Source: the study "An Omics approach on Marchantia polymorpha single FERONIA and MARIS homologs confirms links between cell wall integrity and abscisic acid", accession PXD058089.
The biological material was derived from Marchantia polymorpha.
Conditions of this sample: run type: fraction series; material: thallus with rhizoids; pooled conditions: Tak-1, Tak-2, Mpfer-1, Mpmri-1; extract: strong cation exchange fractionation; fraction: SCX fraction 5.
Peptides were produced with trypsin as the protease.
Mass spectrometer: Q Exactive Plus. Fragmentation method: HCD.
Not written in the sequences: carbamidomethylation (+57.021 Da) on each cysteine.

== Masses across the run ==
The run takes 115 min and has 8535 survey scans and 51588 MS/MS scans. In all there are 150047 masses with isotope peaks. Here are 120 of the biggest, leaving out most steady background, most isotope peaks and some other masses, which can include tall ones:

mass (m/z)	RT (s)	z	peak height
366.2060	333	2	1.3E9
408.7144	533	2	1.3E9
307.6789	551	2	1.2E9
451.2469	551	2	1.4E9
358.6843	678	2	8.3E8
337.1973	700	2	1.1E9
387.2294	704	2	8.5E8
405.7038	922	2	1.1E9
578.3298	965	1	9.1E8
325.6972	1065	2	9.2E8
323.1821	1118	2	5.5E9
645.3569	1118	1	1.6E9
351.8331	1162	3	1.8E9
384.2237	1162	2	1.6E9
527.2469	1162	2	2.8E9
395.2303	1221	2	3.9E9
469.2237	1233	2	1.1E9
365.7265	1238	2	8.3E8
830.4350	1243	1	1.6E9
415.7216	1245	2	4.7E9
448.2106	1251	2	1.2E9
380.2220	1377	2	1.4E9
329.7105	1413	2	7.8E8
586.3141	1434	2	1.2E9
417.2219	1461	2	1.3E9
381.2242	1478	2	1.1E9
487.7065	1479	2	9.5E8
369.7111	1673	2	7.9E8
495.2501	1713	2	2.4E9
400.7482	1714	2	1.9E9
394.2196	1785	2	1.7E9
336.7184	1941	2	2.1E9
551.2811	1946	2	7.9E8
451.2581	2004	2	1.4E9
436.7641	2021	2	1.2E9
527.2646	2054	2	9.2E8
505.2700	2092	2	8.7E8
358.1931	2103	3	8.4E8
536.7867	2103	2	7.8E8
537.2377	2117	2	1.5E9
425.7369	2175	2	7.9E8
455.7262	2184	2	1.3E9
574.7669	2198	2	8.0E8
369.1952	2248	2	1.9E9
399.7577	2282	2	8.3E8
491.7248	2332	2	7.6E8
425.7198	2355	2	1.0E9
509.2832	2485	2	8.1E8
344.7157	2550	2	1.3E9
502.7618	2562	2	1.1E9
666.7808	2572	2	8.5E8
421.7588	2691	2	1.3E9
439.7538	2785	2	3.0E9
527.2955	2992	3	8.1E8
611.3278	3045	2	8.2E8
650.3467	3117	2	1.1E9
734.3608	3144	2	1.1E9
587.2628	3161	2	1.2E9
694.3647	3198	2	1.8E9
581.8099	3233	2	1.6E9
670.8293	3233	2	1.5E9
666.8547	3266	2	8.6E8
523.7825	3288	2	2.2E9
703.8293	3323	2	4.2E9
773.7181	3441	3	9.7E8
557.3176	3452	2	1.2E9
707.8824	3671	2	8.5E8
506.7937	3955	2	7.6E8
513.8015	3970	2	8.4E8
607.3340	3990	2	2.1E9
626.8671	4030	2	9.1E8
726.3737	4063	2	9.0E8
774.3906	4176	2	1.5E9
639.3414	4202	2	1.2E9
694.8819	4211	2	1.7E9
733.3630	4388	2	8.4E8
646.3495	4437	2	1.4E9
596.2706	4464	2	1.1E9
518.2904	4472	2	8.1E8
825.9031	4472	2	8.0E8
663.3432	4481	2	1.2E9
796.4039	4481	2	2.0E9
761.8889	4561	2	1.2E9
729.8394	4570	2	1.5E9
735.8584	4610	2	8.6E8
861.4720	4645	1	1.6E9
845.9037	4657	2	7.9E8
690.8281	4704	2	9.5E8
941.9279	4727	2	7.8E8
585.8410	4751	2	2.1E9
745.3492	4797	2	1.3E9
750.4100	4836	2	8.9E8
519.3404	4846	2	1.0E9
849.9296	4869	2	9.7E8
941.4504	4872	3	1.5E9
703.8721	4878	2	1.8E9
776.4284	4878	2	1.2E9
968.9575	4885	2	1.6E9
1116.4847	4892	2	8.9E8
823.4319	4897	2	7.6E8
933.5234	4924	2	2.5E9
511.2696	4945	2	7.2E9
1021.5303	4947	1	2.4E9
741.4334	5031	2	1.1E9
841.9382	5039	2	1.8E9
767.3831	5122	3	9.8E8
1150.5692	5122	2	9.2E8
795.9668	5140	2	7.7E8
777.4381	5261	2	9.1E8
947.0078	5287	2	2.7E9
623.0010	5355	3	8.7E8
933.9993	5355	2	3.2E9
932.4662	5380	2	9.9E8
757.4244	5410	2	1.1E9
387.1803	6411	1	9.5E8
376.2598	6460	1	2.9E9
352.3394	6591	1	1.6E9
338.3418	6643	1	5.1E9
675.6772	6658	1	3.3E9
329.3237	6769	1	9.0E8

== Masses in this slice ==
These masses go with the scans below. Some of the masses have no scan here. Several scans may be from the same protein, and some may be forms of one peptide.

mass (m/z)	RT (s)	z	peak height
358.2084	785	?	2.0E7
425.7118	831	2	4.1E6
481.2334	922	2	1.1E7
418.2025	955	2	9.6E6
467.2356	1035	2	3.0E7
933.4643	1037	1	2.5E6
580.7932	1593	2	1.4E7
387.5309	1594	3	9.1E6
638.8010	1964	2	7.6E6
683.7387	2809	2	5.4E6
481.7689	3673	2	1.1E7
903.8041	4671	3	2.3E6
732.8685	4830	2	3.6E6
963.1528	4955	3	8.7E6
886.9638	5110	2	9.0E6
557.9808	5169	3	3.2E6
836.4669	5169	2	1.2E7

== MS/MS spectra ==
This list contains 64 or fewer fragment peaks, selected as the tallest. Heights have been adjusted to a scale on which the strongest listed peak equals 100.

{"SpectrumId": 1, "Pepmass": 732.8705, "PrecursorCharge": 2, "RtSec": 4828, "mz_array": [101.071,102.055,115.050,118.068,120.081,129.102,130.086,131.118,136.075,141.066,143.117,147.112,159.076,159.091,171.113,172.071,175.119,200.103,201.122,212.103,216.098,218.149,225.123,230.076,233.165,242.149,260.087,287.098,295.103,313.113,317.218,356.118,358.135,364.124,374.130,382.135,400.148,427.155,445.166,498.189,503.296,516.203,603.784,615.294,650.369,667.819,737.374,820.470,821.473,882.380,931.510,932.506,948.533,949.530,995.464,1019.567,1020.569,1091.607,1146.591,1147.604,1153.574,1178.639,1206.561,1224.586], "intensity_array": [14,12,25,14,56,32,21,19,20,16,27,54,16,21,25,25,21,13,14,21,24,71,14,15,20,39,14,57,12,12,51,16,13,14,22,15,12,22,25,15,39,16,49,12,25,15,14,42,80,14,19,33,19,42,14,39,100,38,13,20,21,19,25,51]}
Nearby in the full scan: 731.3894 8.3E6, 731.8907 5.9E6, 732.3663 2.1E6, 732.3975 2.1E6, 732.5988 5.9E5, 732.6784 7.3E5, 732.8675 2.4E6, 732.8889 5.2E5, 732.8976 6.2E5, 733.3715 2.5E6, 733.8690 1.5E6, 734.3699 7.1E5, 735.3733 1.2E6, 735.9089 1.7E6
Peak identities: 147.112 = y1 +K | 218.149 = y2 +A | 317.218 = y3 +V | 503.296 = y4 +W | 650.369 = y5 +F | 820.470 = y7 +GL | 948.533 = y8 +Q | 1019.567 = y9 +A | 115.050 = b2 +GG | 172.071 = b3 +G | 287.098 = b4 +D | 374.130 = b5 +S | 445.166 = b6 +A | 516.203 = b7 +A | 129.102 = y1-H2O | 130.086 = y1-NH3 | 201.122 = y2-NH3 | 931.510 = y8-NH3 | 356.118 = b5-H2O | 427.155 = b6-H2O | 498.189 = b7-H2O | 141.066 = int. SA-H2O | 143.117 = int. GL-CO | 159.076 = int. SA | 171.113 = int. GL | 200.103 = int. AQ | 230.076 = int. GGD | 260.087 = int. GDS | 101.071 = Imm-Q | 120.081 = Imm-F | 159.091 = Imm-W | 821.473 = y7 M+1 | 932.506 = y8-NH3 M+1 | 949.530 = y8 M+1 | 1020.569 = y9 M+1
Putative peptide: GGGDSAAQGLFWVAK picked at isotope +1, 0.99

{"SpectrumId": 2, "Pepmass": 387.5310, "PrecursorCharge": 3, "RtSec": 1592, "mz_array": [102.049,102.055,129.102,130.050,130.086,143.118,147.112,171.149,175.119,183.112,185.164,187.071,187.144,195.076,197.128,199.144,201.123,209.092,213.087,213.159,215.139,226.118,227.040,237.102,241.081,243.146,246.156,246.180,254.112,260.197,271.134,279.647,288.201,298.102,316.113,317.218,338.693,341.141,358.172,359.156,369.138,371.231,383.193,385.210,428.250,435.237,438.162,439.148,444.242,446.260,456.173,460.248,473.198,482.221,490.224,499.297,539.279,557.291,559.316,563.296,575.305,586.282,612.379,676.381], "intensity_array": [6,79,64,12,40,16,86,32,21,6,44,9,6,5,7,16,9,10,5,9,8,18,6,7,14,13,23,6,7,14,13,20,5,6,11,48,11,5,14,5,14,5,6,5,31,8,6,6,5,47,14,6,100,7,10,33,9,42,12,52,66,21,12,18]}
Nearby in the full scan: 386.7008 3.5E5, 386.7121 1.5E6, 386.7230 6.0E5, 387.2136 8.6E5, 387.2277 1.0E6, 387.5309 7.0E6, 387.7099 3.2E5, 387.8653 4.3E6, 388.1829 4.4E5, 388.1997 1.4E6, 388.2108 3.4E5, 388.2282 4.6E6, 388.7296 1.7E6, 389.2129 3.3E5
Peak identities: 147.112 = y1 +K | 260.197 = y2 +L | 317.218 = y3 +G | 446.260 = y4 +E | 575.305 = y5 +E | 243.146 = b2 +NK | 358.172 = b3 +D | 473.198 = b4 +D | 237.102 = b4++ | 586.282 = b5 +I | 129.102 = y1-H2O | 130.086 = y1-NH3 | 428.250 = y4-H2O | 557.291 = y5-H2O | 226.118 = b2-NH3 | 341.141 = b3-NH3 | 456.173 = b4-NH3 | 187.071 = int. EG | 298.102 = int. EEG-H2O | 316.113 = int. EEG | 359.156 = int. KDD | 102.055 = Imm-E
Putative peptide: NKDDIEEGLK, 0.99

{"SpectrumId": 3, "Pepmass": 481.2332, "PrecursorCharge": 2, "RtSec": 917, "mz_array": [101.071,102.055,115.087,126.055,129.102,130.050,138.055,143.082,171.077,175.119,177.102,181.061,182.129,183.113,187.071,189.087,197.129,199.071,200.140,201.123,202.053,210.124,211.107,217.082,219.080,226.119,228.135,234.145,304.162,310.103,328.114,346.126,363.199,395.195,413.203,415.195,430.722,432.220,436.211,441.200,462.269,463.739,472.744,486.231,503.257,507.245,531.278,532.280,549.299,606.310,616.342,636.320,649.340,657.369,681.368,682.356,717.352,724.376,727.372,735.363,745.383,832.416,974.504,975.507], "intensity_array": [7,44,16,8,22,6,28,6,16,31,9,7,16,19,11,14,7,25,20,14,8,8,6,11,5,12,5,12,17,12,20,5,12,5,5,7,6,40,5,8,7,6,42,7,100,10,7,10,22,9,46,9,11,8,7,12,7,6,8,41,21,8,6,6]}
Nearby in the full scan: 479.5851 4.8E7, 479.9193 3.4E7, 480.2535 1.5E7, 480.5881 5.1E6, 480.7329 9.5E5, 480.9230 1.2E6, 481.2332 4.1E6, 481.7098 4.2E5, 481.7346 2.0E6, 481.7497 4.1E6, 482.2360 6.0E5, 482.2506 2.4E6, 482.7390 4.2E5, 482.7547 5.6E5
Peak identities: 175.119 = y1 +R | 304.162 = y2 +E | 432.220 = y3 +Q | 503.257 = y4 +A | 616.342 = y5 +L | 745.383 = y6 +E | 832.416 = y7 +S | 217.082 = b2 +ES | 346.126 = b3 +E | 415.195 = y3-NH3 | 486.231 = y4-NH3 | 727.372 = y6-H2O | 199.071 = b2-H2O | 328.114 = b3-H2O | 441.200 = b4-H2O | 102.055 = a1 | 189.087 = a2 | 101.071 = Imm-Q
Putative peptide: ESELAQER, 0.99

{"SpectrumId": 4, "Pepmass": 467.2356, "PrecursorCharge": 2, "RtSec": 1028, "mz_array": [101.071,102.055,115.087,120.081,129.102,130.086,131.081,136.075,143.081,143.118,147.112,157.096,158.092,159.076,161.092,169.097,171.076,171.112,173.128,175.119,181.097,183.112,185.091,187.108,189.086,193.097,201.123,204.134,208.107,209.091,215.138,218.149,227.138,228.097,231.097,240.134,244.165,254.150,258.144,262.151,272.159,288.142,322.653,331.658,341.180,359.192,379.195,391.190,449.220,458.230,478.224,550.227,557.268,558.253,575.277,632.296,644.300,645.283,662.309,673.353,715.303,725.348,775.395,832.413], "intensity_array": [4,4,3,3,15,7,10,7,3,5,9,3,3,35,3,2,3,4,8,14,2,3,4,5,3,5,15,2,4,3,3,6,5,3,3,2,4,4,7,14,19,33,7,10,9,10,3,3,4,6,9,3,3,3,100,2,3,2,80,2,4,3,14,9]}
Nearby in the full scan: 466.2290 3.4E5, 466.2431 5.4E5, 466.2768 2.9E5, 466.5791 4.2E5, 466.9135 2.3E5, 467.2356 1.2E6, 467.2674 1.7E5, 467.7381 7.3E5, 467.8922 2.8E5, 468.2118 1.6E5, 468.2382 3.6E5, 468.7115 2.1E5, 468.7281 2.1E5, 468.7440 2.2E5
Peak identities: 175.119 = y1 +R | 262.151 = y2 +S | 391.190 = y3 +E | 478.224 = y4 +S | 575.277 = y5 +P | 288.142 = y5++ | 662.309 = y6 +S | 331.658 = y6++ | 775.395 = y7 +L | 832.413 = y8 +G | 159.076 = b2 +TG | 272.159 = b3 +L | 359.192 = b4 +S | 158.092 = y1-NH3 | 557.268 = y5-H2O | 558.253 = y5-NH3 | 644.300 = y6-H2O | 645.283 = y6-NH3 | 322.653 = y6-H2O++ | 379.195 = y7-H2O++ | 254.150 = b3-H2O | 341.180 = b4-H2O | 131.081 = a2 | 244.165 = a3 | 458.230 = prec-H2O++ | 143.118 = int. GL-CO | 157.096 = int. SP-CO | 171.112 = int. GL | 173.128 = int. LS-CO | 183.112 = int. LS-H2O | 185.091 = int. SP | 201.123 = int. LS | 240.134 = int. GLS-H2O | 258.144 = int. GLS | 102.055 = Imm-E
Putative peptide: TGLSPSESR, 0.99

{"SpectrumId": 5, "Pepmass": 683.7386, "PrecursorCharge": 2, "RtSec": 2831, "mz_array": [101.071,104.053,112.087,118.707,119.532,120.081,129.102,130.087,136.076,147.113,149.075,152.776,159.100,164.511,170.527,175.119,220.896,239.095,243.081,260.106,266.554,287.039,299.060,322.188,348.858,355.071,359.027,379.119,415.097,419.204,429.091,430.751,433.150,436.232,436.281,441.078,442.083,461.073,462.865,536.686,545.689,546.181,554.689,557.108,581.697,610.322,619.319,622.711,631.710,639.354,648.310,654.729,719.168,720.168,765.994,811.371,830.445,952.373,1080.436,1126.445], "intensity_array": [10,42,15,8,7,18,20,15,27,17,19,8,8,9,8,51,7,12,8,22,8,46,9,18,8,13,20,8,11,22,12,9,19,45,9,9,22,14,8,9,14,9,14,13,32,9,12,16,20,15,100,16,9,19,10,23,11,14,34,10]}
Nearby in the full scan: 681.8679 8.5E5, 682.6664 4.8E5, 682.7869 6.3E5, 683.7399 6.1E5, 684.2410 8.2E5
Peak identities: none
Putative peptide: no confident match

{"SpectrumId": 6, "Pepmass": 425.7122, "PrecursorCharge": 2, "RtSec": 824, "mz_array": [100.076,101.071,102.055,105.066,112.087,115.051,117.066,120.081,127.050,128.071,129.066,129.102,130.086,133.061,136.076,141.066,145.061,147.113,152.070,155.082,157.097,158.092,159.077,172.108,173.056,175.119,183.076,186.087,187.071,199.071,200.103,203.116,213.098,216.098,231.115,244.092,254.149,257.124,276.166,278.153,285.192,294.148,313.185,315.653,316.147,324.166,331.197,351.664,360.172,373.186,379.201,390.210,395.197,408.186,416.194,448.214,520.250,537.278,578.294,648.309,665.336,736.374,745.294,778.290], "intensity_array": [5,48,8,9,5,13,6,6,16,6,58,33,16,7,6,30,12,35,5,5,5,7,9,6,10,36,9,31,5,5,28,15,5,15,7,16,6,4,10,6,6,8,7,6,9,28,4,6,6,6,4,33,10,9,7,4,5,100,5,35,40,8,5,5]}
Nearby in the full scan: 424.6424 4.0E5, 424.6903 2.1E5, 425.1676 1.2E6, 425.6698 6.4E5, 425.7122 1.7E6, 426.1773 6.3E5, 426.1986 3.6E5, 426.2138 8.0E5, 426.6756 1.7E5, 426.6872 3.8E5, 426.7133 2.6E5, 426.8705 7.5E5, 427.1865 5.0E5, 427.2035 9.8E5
Peak identities: 175.119 = y1 +R | 276.166 = y2 +T | 390.210 = y3 +N | 537.278 = y4 +F | 665.336 = y5 +Q | 736.374 = y6 +A | 115.051 = b2 +GG | 186.087 = b3 +A | 373.186 = y3-NH3 | 520.250 = y4-NH3 | 648.309 = y5-NH3 | 324.166 = y5-H2O++ | 158.092 = a3 | 257.124 = int. GAQ | 101.071 = Imm-Q | 112.087 = Imm-R-NH3 | 120.081 = Imm-F
Putative peptide: GGAQFNTR, 0.99

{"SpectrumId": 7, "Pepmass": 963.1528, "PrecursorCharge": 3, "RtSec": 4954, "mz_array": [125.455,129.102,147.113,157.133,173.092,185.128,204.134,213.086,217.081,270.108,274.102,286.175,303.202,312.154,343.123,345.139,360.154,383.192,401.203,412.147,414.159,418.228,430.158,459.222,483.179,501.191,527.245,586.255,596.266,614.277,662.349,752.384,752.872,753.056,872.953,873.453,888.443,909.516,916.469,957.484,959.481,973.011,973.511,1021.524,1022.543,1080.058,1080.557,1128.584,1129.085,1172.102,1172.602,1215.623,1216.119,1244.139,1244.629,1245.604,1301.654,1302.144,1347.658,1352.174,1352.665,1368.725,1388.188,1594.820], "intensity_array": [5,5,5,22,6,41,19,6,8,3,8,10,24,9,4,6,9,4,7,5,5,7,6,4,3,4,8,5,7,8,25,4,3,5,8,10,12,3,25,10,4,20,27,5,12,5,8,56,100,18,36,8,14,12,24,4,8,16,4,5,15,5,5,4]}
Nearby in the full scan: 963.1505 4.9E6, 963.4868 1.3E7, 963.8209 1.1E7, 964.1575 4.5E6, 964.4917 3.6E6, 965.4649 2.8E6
Peak identities: 147.113 = y1 +K | 204.134 = y2 +G | 303.202 = y3 +V | 418.228 = y4 +D | 662.349 = y6 +PF | 888.443 = y8 +PE | 959.481 = y9 +A | 1347.658 = y12 +PQY | 752.384 = y13++ +R | 872.953 = y16++ +GAI | 916.469 = y17++ +S | 973.011 = y18++ +I | 1022.543 = y19++ +V | 1080.058 = y20++ +D | 1128.584 = y21++ +P | 1172.102 = y22++ +S | 1215.623 = y23++ +S | 1352.174 = y26++ +TDG | 185.128 = b2 +IA | 286.175 = b3 +T | 401.203 = b4 +D | 129.102 = y1-H2O | 383.192 = b4-H2O | 527.245 = b6-H2O | 614.277 = b7-H2O | 157.133 = a2 | 957.484 = prec-NH3+++ | 173.092 = int. AT | 213.086 = int. PD | 217.081 = int. TD | 274.102 = int. TDG | 312.154 = int. PDV | 345.139 = int. ATDG | 360.154 = int. PFD | 459.222 = int. PFDV | 873.453 = y16++ M+1 | 973.511 = y18++ M+1 | 1080.557 = y20++ M+1 | 1129.085 = y21++ M+1 | 1172.602 = y22++ M+1 | 1216.119 = y23++ M+1 | 1352.665 = y26++ M+1
Putative peptide: IATDGSSPDVISGAIRPQYAPEPFDVGK, 0.99

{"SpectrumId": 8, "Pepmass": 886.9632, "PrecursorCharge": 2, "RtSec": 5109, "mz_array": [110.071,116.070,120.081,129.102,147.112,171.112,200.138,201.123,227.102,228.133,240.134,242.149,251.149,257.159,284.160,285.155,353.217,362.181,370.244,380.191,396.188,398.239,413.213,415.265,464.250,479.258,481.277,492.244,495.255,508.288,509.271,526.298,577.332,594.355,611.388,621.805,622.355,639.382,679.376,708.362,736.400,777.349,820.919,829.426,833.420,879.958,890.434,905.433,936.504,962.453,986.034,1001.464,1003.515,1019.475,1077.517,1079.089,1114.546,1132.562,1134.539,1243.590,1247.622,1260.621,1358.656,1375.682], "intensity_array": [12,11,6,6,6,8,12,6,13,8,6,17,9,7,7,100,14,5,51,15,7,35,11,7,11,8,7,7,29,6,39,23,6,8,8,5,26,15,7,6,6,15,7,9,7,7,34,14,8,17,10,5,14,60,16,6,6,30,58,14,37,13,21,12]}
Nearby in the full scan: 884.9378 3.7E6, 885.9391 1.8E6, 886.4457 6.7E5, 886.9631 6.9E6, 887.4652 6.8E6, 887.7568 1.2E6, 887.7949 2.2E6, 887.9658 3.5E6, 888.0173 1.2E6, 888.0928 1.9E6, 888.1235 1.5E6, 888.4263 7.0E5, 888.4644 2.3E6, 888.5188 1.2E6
Peak identities: 116.070 = y1 +P | 495.255 = y4 +HLE | 1077.517 = y10 | 1134.539 = y11 +G | 1247.622 = y12 +L | 1375.682 = y13 +Q | 171.112 = b2 +LG | 285.155 = b3 +N | 398.239 = b4 +I | 526.298 = b5 +Q | 639.382 = b6 +L | 708.362 = b14++ | 829.426 = b16++ +LE | 227.102 = y2-H2O | 905.433 = y8-H2O | 1358.656 = y13-NH3 | 508.288 = b5-H2O | 509.271 = b5-NH3 | 622.355 = b6-NH3 | 679.376 = b7-NH3 | 736.400 = b8-NH3 | 820.919 = b16-NH3++ | 257.159 = a3 | 370.244 = a4 | 611.388 = a6 | 200.138 = int. NI-CO | 228.133 = int. NI | 242.149 = int. IQ | 251.149 = int. HL | 362.181 = int. HLE-H2O | 380.191 = int. HLE | 413.213 = int. GNIQ | 479.258 = int. VHLE | 110.071 = Imm-H
Putative peptide: LGNIQLGGPDDVVHLEP, 0.99

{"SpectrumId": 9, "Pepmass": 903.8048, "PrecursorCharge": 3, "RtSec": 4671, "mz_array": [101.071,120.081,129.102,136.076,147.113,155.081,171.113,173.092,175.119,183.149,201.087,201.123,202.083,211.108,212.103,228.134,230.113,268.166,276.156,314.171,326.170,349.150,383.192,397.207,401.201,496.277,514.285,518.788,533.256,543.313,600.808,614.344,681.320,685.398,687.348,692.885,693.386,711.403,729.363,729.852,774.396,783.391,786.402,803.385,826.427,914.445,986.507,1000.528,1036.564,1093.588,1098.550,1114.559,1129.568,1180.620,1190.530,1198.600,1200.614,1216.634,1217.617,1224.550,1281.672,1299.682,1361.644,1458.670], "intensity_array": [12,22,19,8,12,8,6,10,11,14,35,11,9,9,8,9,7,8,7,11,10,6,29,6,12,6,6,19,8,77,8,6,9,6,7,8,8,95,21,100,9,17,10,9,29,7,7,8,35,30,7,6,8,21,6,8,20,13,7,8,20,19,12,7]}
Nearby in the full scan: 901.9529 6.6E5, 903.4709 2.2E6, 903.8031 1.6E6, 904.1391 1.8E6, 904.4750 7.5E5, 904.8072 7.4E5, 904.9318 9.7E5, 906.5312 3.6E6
Peak identities: 147.113 = y1 +K | 276.156 = y2 +E | 543.313 = y5 +PGL | 614.344 = y6 +A | 711.403 = y7 +P | 826.427 = y8 +D | 1036.564 = y10 +PI | 518.788 = y10++ | 1093.588 = y11 +G | 1180.620 = y12 +S | 1281.672 = y13 +T | 201.087 = b2 +AE | 314.171 = b3 +I | 401.201 = b4 +S | 514.285 = b5 +L | 1000.528 = b10 | 1129.568 = b11 +E | 1200.614 = b12 +A | 600.808 = b12++ | 1299.682 = b13 +V | 129.102 = y1-H2O | 693.386 = y7-H2O | 383.192 = b4-H2O | 496.277 = b5-H2O | 173.092 = a2 | 155.081 = int. GP | 171.113 = int. AV | 201.123 = int. IS | 212.103 = int. QT-H2O | 228.134 = int. VQ | 230.113 = int. QT | 268.166 = int. GPI | 326.170 = int. PID | 397.207 = int. IDPA | 101.071 = Imm-Q
Putative peptide: AEISLSN[Deamidated]GKVEAVQTSGPIDPAPGLEK picked at isotope +1, 0.90

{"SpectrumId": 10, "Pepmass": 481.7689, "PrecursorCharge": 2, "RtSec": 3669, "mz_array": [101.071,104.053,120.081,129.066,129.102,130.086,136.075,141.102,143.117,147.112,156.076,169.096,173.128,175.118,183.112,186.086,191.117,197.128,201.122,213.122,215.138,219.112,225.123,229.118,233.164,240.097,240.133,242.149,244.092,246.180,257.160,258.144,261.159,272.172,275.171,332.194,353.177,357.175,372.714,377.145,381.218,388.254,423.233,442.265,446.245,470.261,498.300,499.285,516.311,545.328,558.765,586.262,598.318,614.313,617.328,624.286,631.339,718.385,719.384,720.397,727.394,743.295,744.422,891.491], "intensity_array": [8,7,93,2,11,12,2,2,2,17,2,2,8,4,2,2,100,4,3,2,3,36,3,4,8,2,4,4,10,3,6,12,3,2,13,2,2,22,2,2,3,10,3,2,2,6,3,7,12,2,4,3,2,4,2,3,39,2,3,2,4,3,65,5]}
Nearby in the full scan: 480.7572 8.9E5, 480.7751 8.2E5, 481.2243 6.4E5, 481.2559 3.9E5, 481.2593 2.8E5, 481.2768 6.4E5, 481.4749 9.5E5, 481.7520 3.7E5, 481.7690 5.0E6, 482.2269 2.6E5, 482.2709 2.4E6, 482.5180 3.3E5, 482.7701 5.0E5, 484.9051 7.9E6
Peak identities: 147.112 = y1 +K | 275.171 = y2 +Q | 388.254 = y3 +L | 516.311 = y4 +Q | 631.339 = y5 +D | 744.422 = y6 +L | 372.714 = y6++ | 891.491 = y7 +F | 446.245 = y7++ | 219.112 = b2 +AF | 332.194 = b3 +L | 129.102 = y1-H2O | 130.086 = y1-NH3 | 257.160 = y2-H2O | 258.144 = y2-NH3 | 498.300 = y4-H2O | 499.285 = y4-NH3 | 614.313 = y5-NH3 | 727.394 = y6-NH3 | 191.117 = a2 | 201.122 = int. LD-CO | 229.118 = int. LD | 233.164 = int. FL-CO | 242.149 = int. QL | 244.092 = int. DQ | 261.159 = int. FL | 357.175 = int. LDQ | 470.261 = int. LDQL | 101.071 = Imm-Q | 120.081 = Imm-F
Putative peptide: AFLDQLQK, 0.99

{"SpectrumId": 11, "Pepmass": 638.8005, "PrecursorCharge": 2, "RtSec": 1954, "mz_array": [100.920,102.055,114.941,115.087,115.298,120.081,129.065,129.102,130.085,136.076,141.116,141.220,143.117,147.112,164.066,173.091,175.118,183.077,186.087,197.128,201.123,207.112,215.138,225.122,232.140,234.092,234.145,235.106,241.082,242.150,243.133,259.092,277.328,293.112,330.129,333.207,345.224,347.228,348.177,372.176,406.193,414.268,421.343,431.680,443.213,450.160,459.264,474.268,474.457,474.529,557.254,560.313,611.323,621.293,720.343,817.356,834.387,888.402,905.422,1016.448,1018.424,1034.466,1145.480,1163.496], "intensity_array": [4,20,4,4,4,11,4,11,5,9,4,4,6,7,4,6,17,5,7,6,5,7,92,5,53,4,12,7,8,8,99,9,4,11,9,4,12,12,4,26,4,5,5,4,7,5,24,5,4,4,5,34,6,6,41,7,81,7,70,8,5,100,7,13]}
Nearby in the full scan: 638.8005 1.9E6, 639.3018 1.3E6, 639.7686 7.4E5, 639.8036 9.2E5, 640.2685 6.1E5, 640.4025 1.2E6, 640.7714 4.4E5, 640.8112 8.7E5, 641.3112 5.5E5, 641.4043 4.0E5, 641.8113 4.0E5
Peak identities: 175.118 = y1 +R | 232.140 = y2 +G | 345.224 = y3 +I | 459.264 = y4 +N | 560.313 = y5 +T | 720.343 = y6 +C | 834.387 = y7 +N | 905.422 = y8 +A | 1034.466 = y9 +E | 243.133 = b2 +LE | 372.176 = b3 +E | 443.213 = b4 +A | 557.254 = b5 +N | 817.356 = y7-NH3 | 888.402 = y8-NH3 | 1016.448 = y9-H2O | 225.122 = b2-H2O | 215.138 = a2 | 186.087 = int. AN | 241.082 = int. EE-H2O | 259.092 = int. EE | 330.129 = int. EEA | 102.055 = Imm-E
Putative peptide: LEEANCTNIGR, 0.99

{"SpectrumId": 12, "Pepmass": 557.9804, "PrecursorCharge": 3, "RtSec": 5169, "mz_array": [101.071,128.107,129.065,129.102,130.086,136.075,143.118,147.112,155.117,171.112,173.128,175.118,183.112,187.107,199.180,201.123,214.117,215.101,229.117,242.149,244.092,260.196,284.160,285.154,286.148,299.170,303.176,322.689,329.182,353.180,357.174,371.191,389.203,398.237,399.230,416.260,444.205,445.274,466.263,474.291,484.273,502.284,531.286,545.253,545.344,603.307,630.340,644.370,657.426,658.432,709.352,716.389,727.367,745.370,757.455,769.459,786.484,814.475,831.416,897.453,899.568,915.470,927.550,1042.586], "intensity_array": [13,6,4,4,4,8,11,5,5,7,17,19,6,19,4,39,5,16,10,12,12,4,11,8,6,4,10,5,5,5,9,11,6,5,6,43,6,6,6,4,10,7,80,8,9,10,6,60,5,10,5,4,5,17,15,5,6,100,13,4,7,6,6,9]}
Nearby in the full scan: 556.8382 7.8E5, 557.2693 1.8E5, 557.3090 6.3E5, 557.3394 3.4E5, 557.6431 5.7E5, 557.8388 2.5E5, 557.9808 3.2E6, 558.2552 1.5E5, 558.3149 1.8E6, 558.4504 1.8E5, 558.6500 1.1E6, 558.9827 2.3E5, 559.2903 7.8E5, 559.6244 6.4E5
Peak identities: 175.118 = y1 +R | 303.176 = y2 +Q | 416.260 = y3 +L | 531.286 = y4 +D | 644.370 = y5 +L | 322.689 = y5++ | 757.455 = y6 +L | 814.475 = y7 +G | 927.550 = y8 +I | 1042.586 = y9 +D | 201.123 = b2 +VT | 389.203 = b4 +TS | 502.284 = b5 +I | 630.340 = b6 +Q | 745.370 = b7 +D | 915.470 = b9 +IG | 286.148 = y2-NH3 | 399.230 = y3-NH3 | 183.112 = b2-H2O | 284.160 = b3-H2O | 371.191 = b4-H2O | 484.273 = b5-H2O | 173.128 = a2 | 474.291 = a5 | 143.118 = int. IG-CO | 171.112 = int. IG | 229.117 = int. DI | 242.149 = int. IQ | 244.092 = int. QD | 329.182 = int. SIQ | 357.174 = int. IQD | 444.205 = int. SIQD | 101.071 = Imm-Q
Putative peptide: VTTSIQDIGLLDLQR, 0.99

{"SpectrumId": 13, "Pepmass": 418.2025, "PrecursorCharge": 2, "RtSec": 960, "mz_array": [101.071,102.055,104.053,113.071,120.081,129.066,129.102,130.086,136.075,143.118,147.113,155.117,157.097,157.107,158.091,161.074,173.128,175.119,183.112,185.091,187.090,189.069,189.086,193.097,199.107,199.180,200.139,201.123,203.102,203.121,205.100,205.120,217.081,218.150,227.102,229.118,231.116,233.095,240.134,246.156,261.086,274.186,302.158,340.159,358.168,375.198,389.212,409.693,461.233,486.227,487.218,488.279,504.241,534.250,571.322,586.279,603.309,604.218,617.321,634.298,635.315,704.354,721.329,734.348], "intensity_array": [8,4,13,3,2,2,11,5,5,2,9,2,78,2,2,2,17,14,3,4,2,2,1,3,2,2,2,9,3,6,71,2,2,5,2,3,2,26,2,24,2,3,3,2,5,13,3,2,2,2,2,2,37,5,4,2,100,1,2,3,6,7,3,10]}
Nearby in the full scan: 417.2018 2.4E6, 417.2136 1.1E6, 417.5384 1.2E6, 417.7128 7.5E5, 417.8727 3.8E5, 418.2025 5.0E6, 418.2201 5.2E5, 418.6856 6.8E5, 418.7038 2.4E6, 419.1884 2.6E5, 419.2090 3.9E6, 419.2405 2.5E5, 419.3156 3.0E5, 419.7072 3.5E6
Peak identities: 175.119 = y1 +R | 246.156 = y2 +A | 375.198 = y3 +E | 504.241 = y4 +E | 603.309 = y5 +V | 302.158 = y5++ | 734.348 = y6 +M | 233.095 = b2 +TM | 157.107 = y1-H2O | 158.091 = y1-NH3 | 358.168 = y3-NH3 | 486.227 = y4-H2O | 487.218 = y4-NH3 | 586.279 = y5-NH3 | 205.100 = a2 | 409.693 = prec-NH3++ | 201.123 = int. VE-CO | 203.121 = int. MV-CO | 229.118 = int. VE | 231.116 = int. MV | 102.055 = Imm-E | 104.053 = Imm-M
Putative peptide: TMVEEAR, 0.99

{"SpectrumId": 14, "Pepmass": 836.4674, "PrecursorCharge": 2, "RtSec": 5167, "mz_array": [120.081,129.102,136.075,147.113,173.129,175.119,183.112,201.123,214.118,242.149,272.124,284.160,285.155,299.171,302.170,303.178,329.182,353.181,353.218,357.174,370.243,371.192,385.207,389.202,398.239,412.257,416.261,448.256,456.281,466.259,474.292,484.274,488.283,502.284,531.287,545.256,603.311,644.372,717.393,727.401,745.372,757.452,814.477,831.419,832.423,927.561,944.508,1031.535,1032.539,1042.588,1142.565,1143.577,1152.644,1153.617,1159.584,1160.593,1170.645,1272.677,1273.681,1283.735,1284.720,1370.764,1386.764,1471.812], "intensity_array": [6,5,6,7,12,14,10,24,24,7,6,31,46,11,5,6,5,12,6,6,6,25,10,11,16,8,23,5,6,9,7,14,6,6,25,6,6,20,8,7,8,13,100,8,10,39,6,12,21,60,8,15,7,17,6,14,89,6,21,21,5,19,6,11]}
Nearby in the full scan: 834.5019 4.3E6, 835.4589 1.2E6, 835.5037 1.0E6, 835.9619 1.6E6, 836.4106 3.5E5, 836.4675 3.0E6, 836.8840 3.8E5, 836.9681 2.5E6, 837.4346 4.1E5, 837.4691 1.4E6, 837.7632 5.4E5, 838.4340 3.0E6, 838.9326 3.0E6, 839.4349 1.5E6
Same neutral mass as scan 12, in a different charge state and at about the same time. Recurring here: that scan's y2, y3, y4, y5, y6, y7, y8 and y9.
Peak identities: 175.119 = y1 +R | 303.178 = y2 +Q | 416.261 = y3 +L | 531.287 = y4 +D | 644.372 = y5 +L | 757.452 = y6 +L | 814.477 = y7 +G | 927.561 = y8 +I | 1042.588 = y9 +D | 1170.645 = y10 +Q | 1283.735 = y11 +I | 1370.764 = y12 +S | 1471.812 = y13 +T | 201.123 = b2 +VT | 302.170 = b3 +T | 389.202 = b4 +S | 502.284 = b5 +I | 745.372 = b7 +QD | 1152.644 = y10-H2O | 1153.617 = y10-NH3 | 727.401 = y13-H2O++ | 183.112 = b2-H2O | 284.160 = b3-H2O | 371.192 = b4-H2O | 484.274 = b5-H2O | 173.129 = a2 | 474.292 = a5 | 242.149 = int. IQ | 329.182 = int. SIQ | 357.174 = int. IQD
Putative peptide: VTTSIQDIGLLDLQR, 0.99

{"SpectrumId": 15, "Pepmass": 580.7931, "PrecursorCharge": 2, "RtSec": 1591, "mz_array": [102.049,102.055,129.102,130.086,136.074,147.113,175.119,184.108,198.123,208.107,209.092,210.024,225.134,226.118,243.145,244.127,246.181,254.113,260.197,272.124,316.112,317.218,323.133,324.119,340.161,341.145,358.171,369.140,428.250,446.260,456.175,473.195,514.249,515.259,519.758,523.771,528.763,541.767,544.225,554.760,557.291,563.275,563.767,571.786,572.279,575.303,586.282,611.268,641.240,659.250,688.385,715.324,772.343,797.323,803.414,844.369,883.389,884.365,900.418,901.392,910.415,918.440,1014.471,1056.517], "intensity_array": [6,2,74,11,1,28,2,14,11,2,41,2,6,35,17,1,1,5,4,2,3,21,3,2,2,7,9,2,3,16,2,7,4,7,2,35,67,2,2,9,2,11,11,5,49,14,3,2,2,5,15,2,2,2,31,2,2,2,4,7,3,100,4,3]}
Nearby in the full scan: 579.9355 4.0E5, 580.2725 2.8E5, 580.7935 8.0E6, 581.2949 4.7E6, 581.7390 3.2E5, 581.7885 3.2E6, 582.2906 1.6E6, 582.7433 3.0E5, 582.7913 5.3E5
The same neutral mass as scan 2, in a different charge state and at about the same time. The peaks in common include scan 2's b3, b4, b5, y1, y2, y3, y4 and y5.
Peak identities: 147.113 = y1 +K | 260.197 = y2 +L | 317.218 = y3 +G | 446.260 = y4 +E | 575.303 = y5 +E | 688.385 = y6 +I | 803.414 = y7 +D | 918.440 = y8 +D | 523.771 = y9++ +K | 243.145 = b2 +NK | 358.171 = b3 +D | 473.195 = b4 +D | 586.282 = b5 +I | 715.324 = b6 +E | 844.369 = b7 +E | 901.392 = b8 +G | 1014.471 = b9 +L | 129.102 = y1-H2O | 130.086 = y1-NH3 | 428.250 = y4-H2O | 557.291 = y5-H2O | 515.259 = y9-NH3++ | 225.134 = b2-H2O | 226.118 = b2-NH3 | 340.161 = b3-H2O | 341.145 = b3-NH3 | 456.175 = b4-NH3 | 884.365 = b8-NH3 | 571.786 = prec-H2O++ | 572.279 = prec-NH3++ | 244.127 = int. KD | 316.112 = int. EEG | 102.055 = Imm-E
Putative peptide: NKDDIEEGLK, 0.99

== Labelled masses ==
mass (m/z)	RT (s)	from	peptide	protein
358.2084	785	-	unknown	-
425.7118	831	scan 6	GGAQFNTR	Stomatal closure-related actin-binding protein 1 (A0A176WCP6)
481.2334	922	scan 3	ESELAQER	Stomatal closure-related actin-binding protein 1 (A0A176WCP6)
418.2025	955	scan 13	TMVEEAR	Stomatal closure-related actin-binding protein 1 (A0A176WCP6)
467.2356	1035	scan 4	TGLSPSESR	AMP-dependent synthetase/ligase domain-containing protein (A0A176VUG2)
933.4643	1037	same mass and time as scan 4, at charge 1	TGLSPSESR	AMP-dependent synthetase/ligase domain-containing protein (A0A176VUG2)
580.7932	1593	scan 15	NKDDIEEGLK	Stomatal closure-related actin-binding protein 1 (A0A176WCP6)
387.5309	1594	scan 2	NKDDIEEGLK	Stomatal closure-related actin-binding protein 1 (A0A176WCP6)
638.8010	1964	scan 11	LEEANCTNIGR	AMP-dependent synthetase/ligase domain-containing protein (A0A176VUG2)
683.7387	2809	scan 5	unknown	-
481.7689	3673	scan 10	AFLDQLQK	AMP-dependent synthetase/ligase domain-containing protein (A0A176VUG2)
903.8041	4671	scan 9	AEISLSN[Deamidated]GKVEAVQTSGPIDPAPGLEK picked at isotope +1	Stomatal closure-related actin-binding protein 1 (A0A176WCP6)
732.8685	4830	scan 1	GGGDSAAQGLFWVAK picked at isotope +1	Stomatal closure-related actin-binding protein 1 (A0A176WCP6)
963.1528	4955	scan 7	IATDGSSPDVISGAIRPQYAPEPFDVGK	Stomatal closure-related actin-binding protein 1 (A0A176WCP6)
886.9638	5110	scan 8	LGNIQLGGPDDVVHLEP	Stomatal closure-related actin-binding protein 1 (A0A176WCP6)
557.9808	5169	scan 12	VTTSIQDIGLLDLQR	AMP-dependent synthetase/ligase domain-containing protein (A0A176VUG2)
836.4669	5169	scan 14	VTTSIQDIGLLDLQR	AMP-dependent synthetase/ligase domain-containing protein (A0A176VUG2)

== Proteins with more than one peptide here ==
- Scans 1, 2, 3, 6, 7, 8, 9, 13 and 15: 8 peptides of Stomatal closure-related actin-binding protein 1 (AXG93_402s1170, A0A176WCP6). These scans cover residues 117-126, 139-146, 165-171, 307-334, 338-364, 373-380, 429-443 and 471-487 of its 487 residues.
- Scans 4, 10, 11, 12 and 14: 4 peptides of AMP-dependent synthetase/ligase domain-containing protein (AXG93_333s1060, A0A176VUG2). These scans cover residues 5-36 and 92-102 of its 733 residues.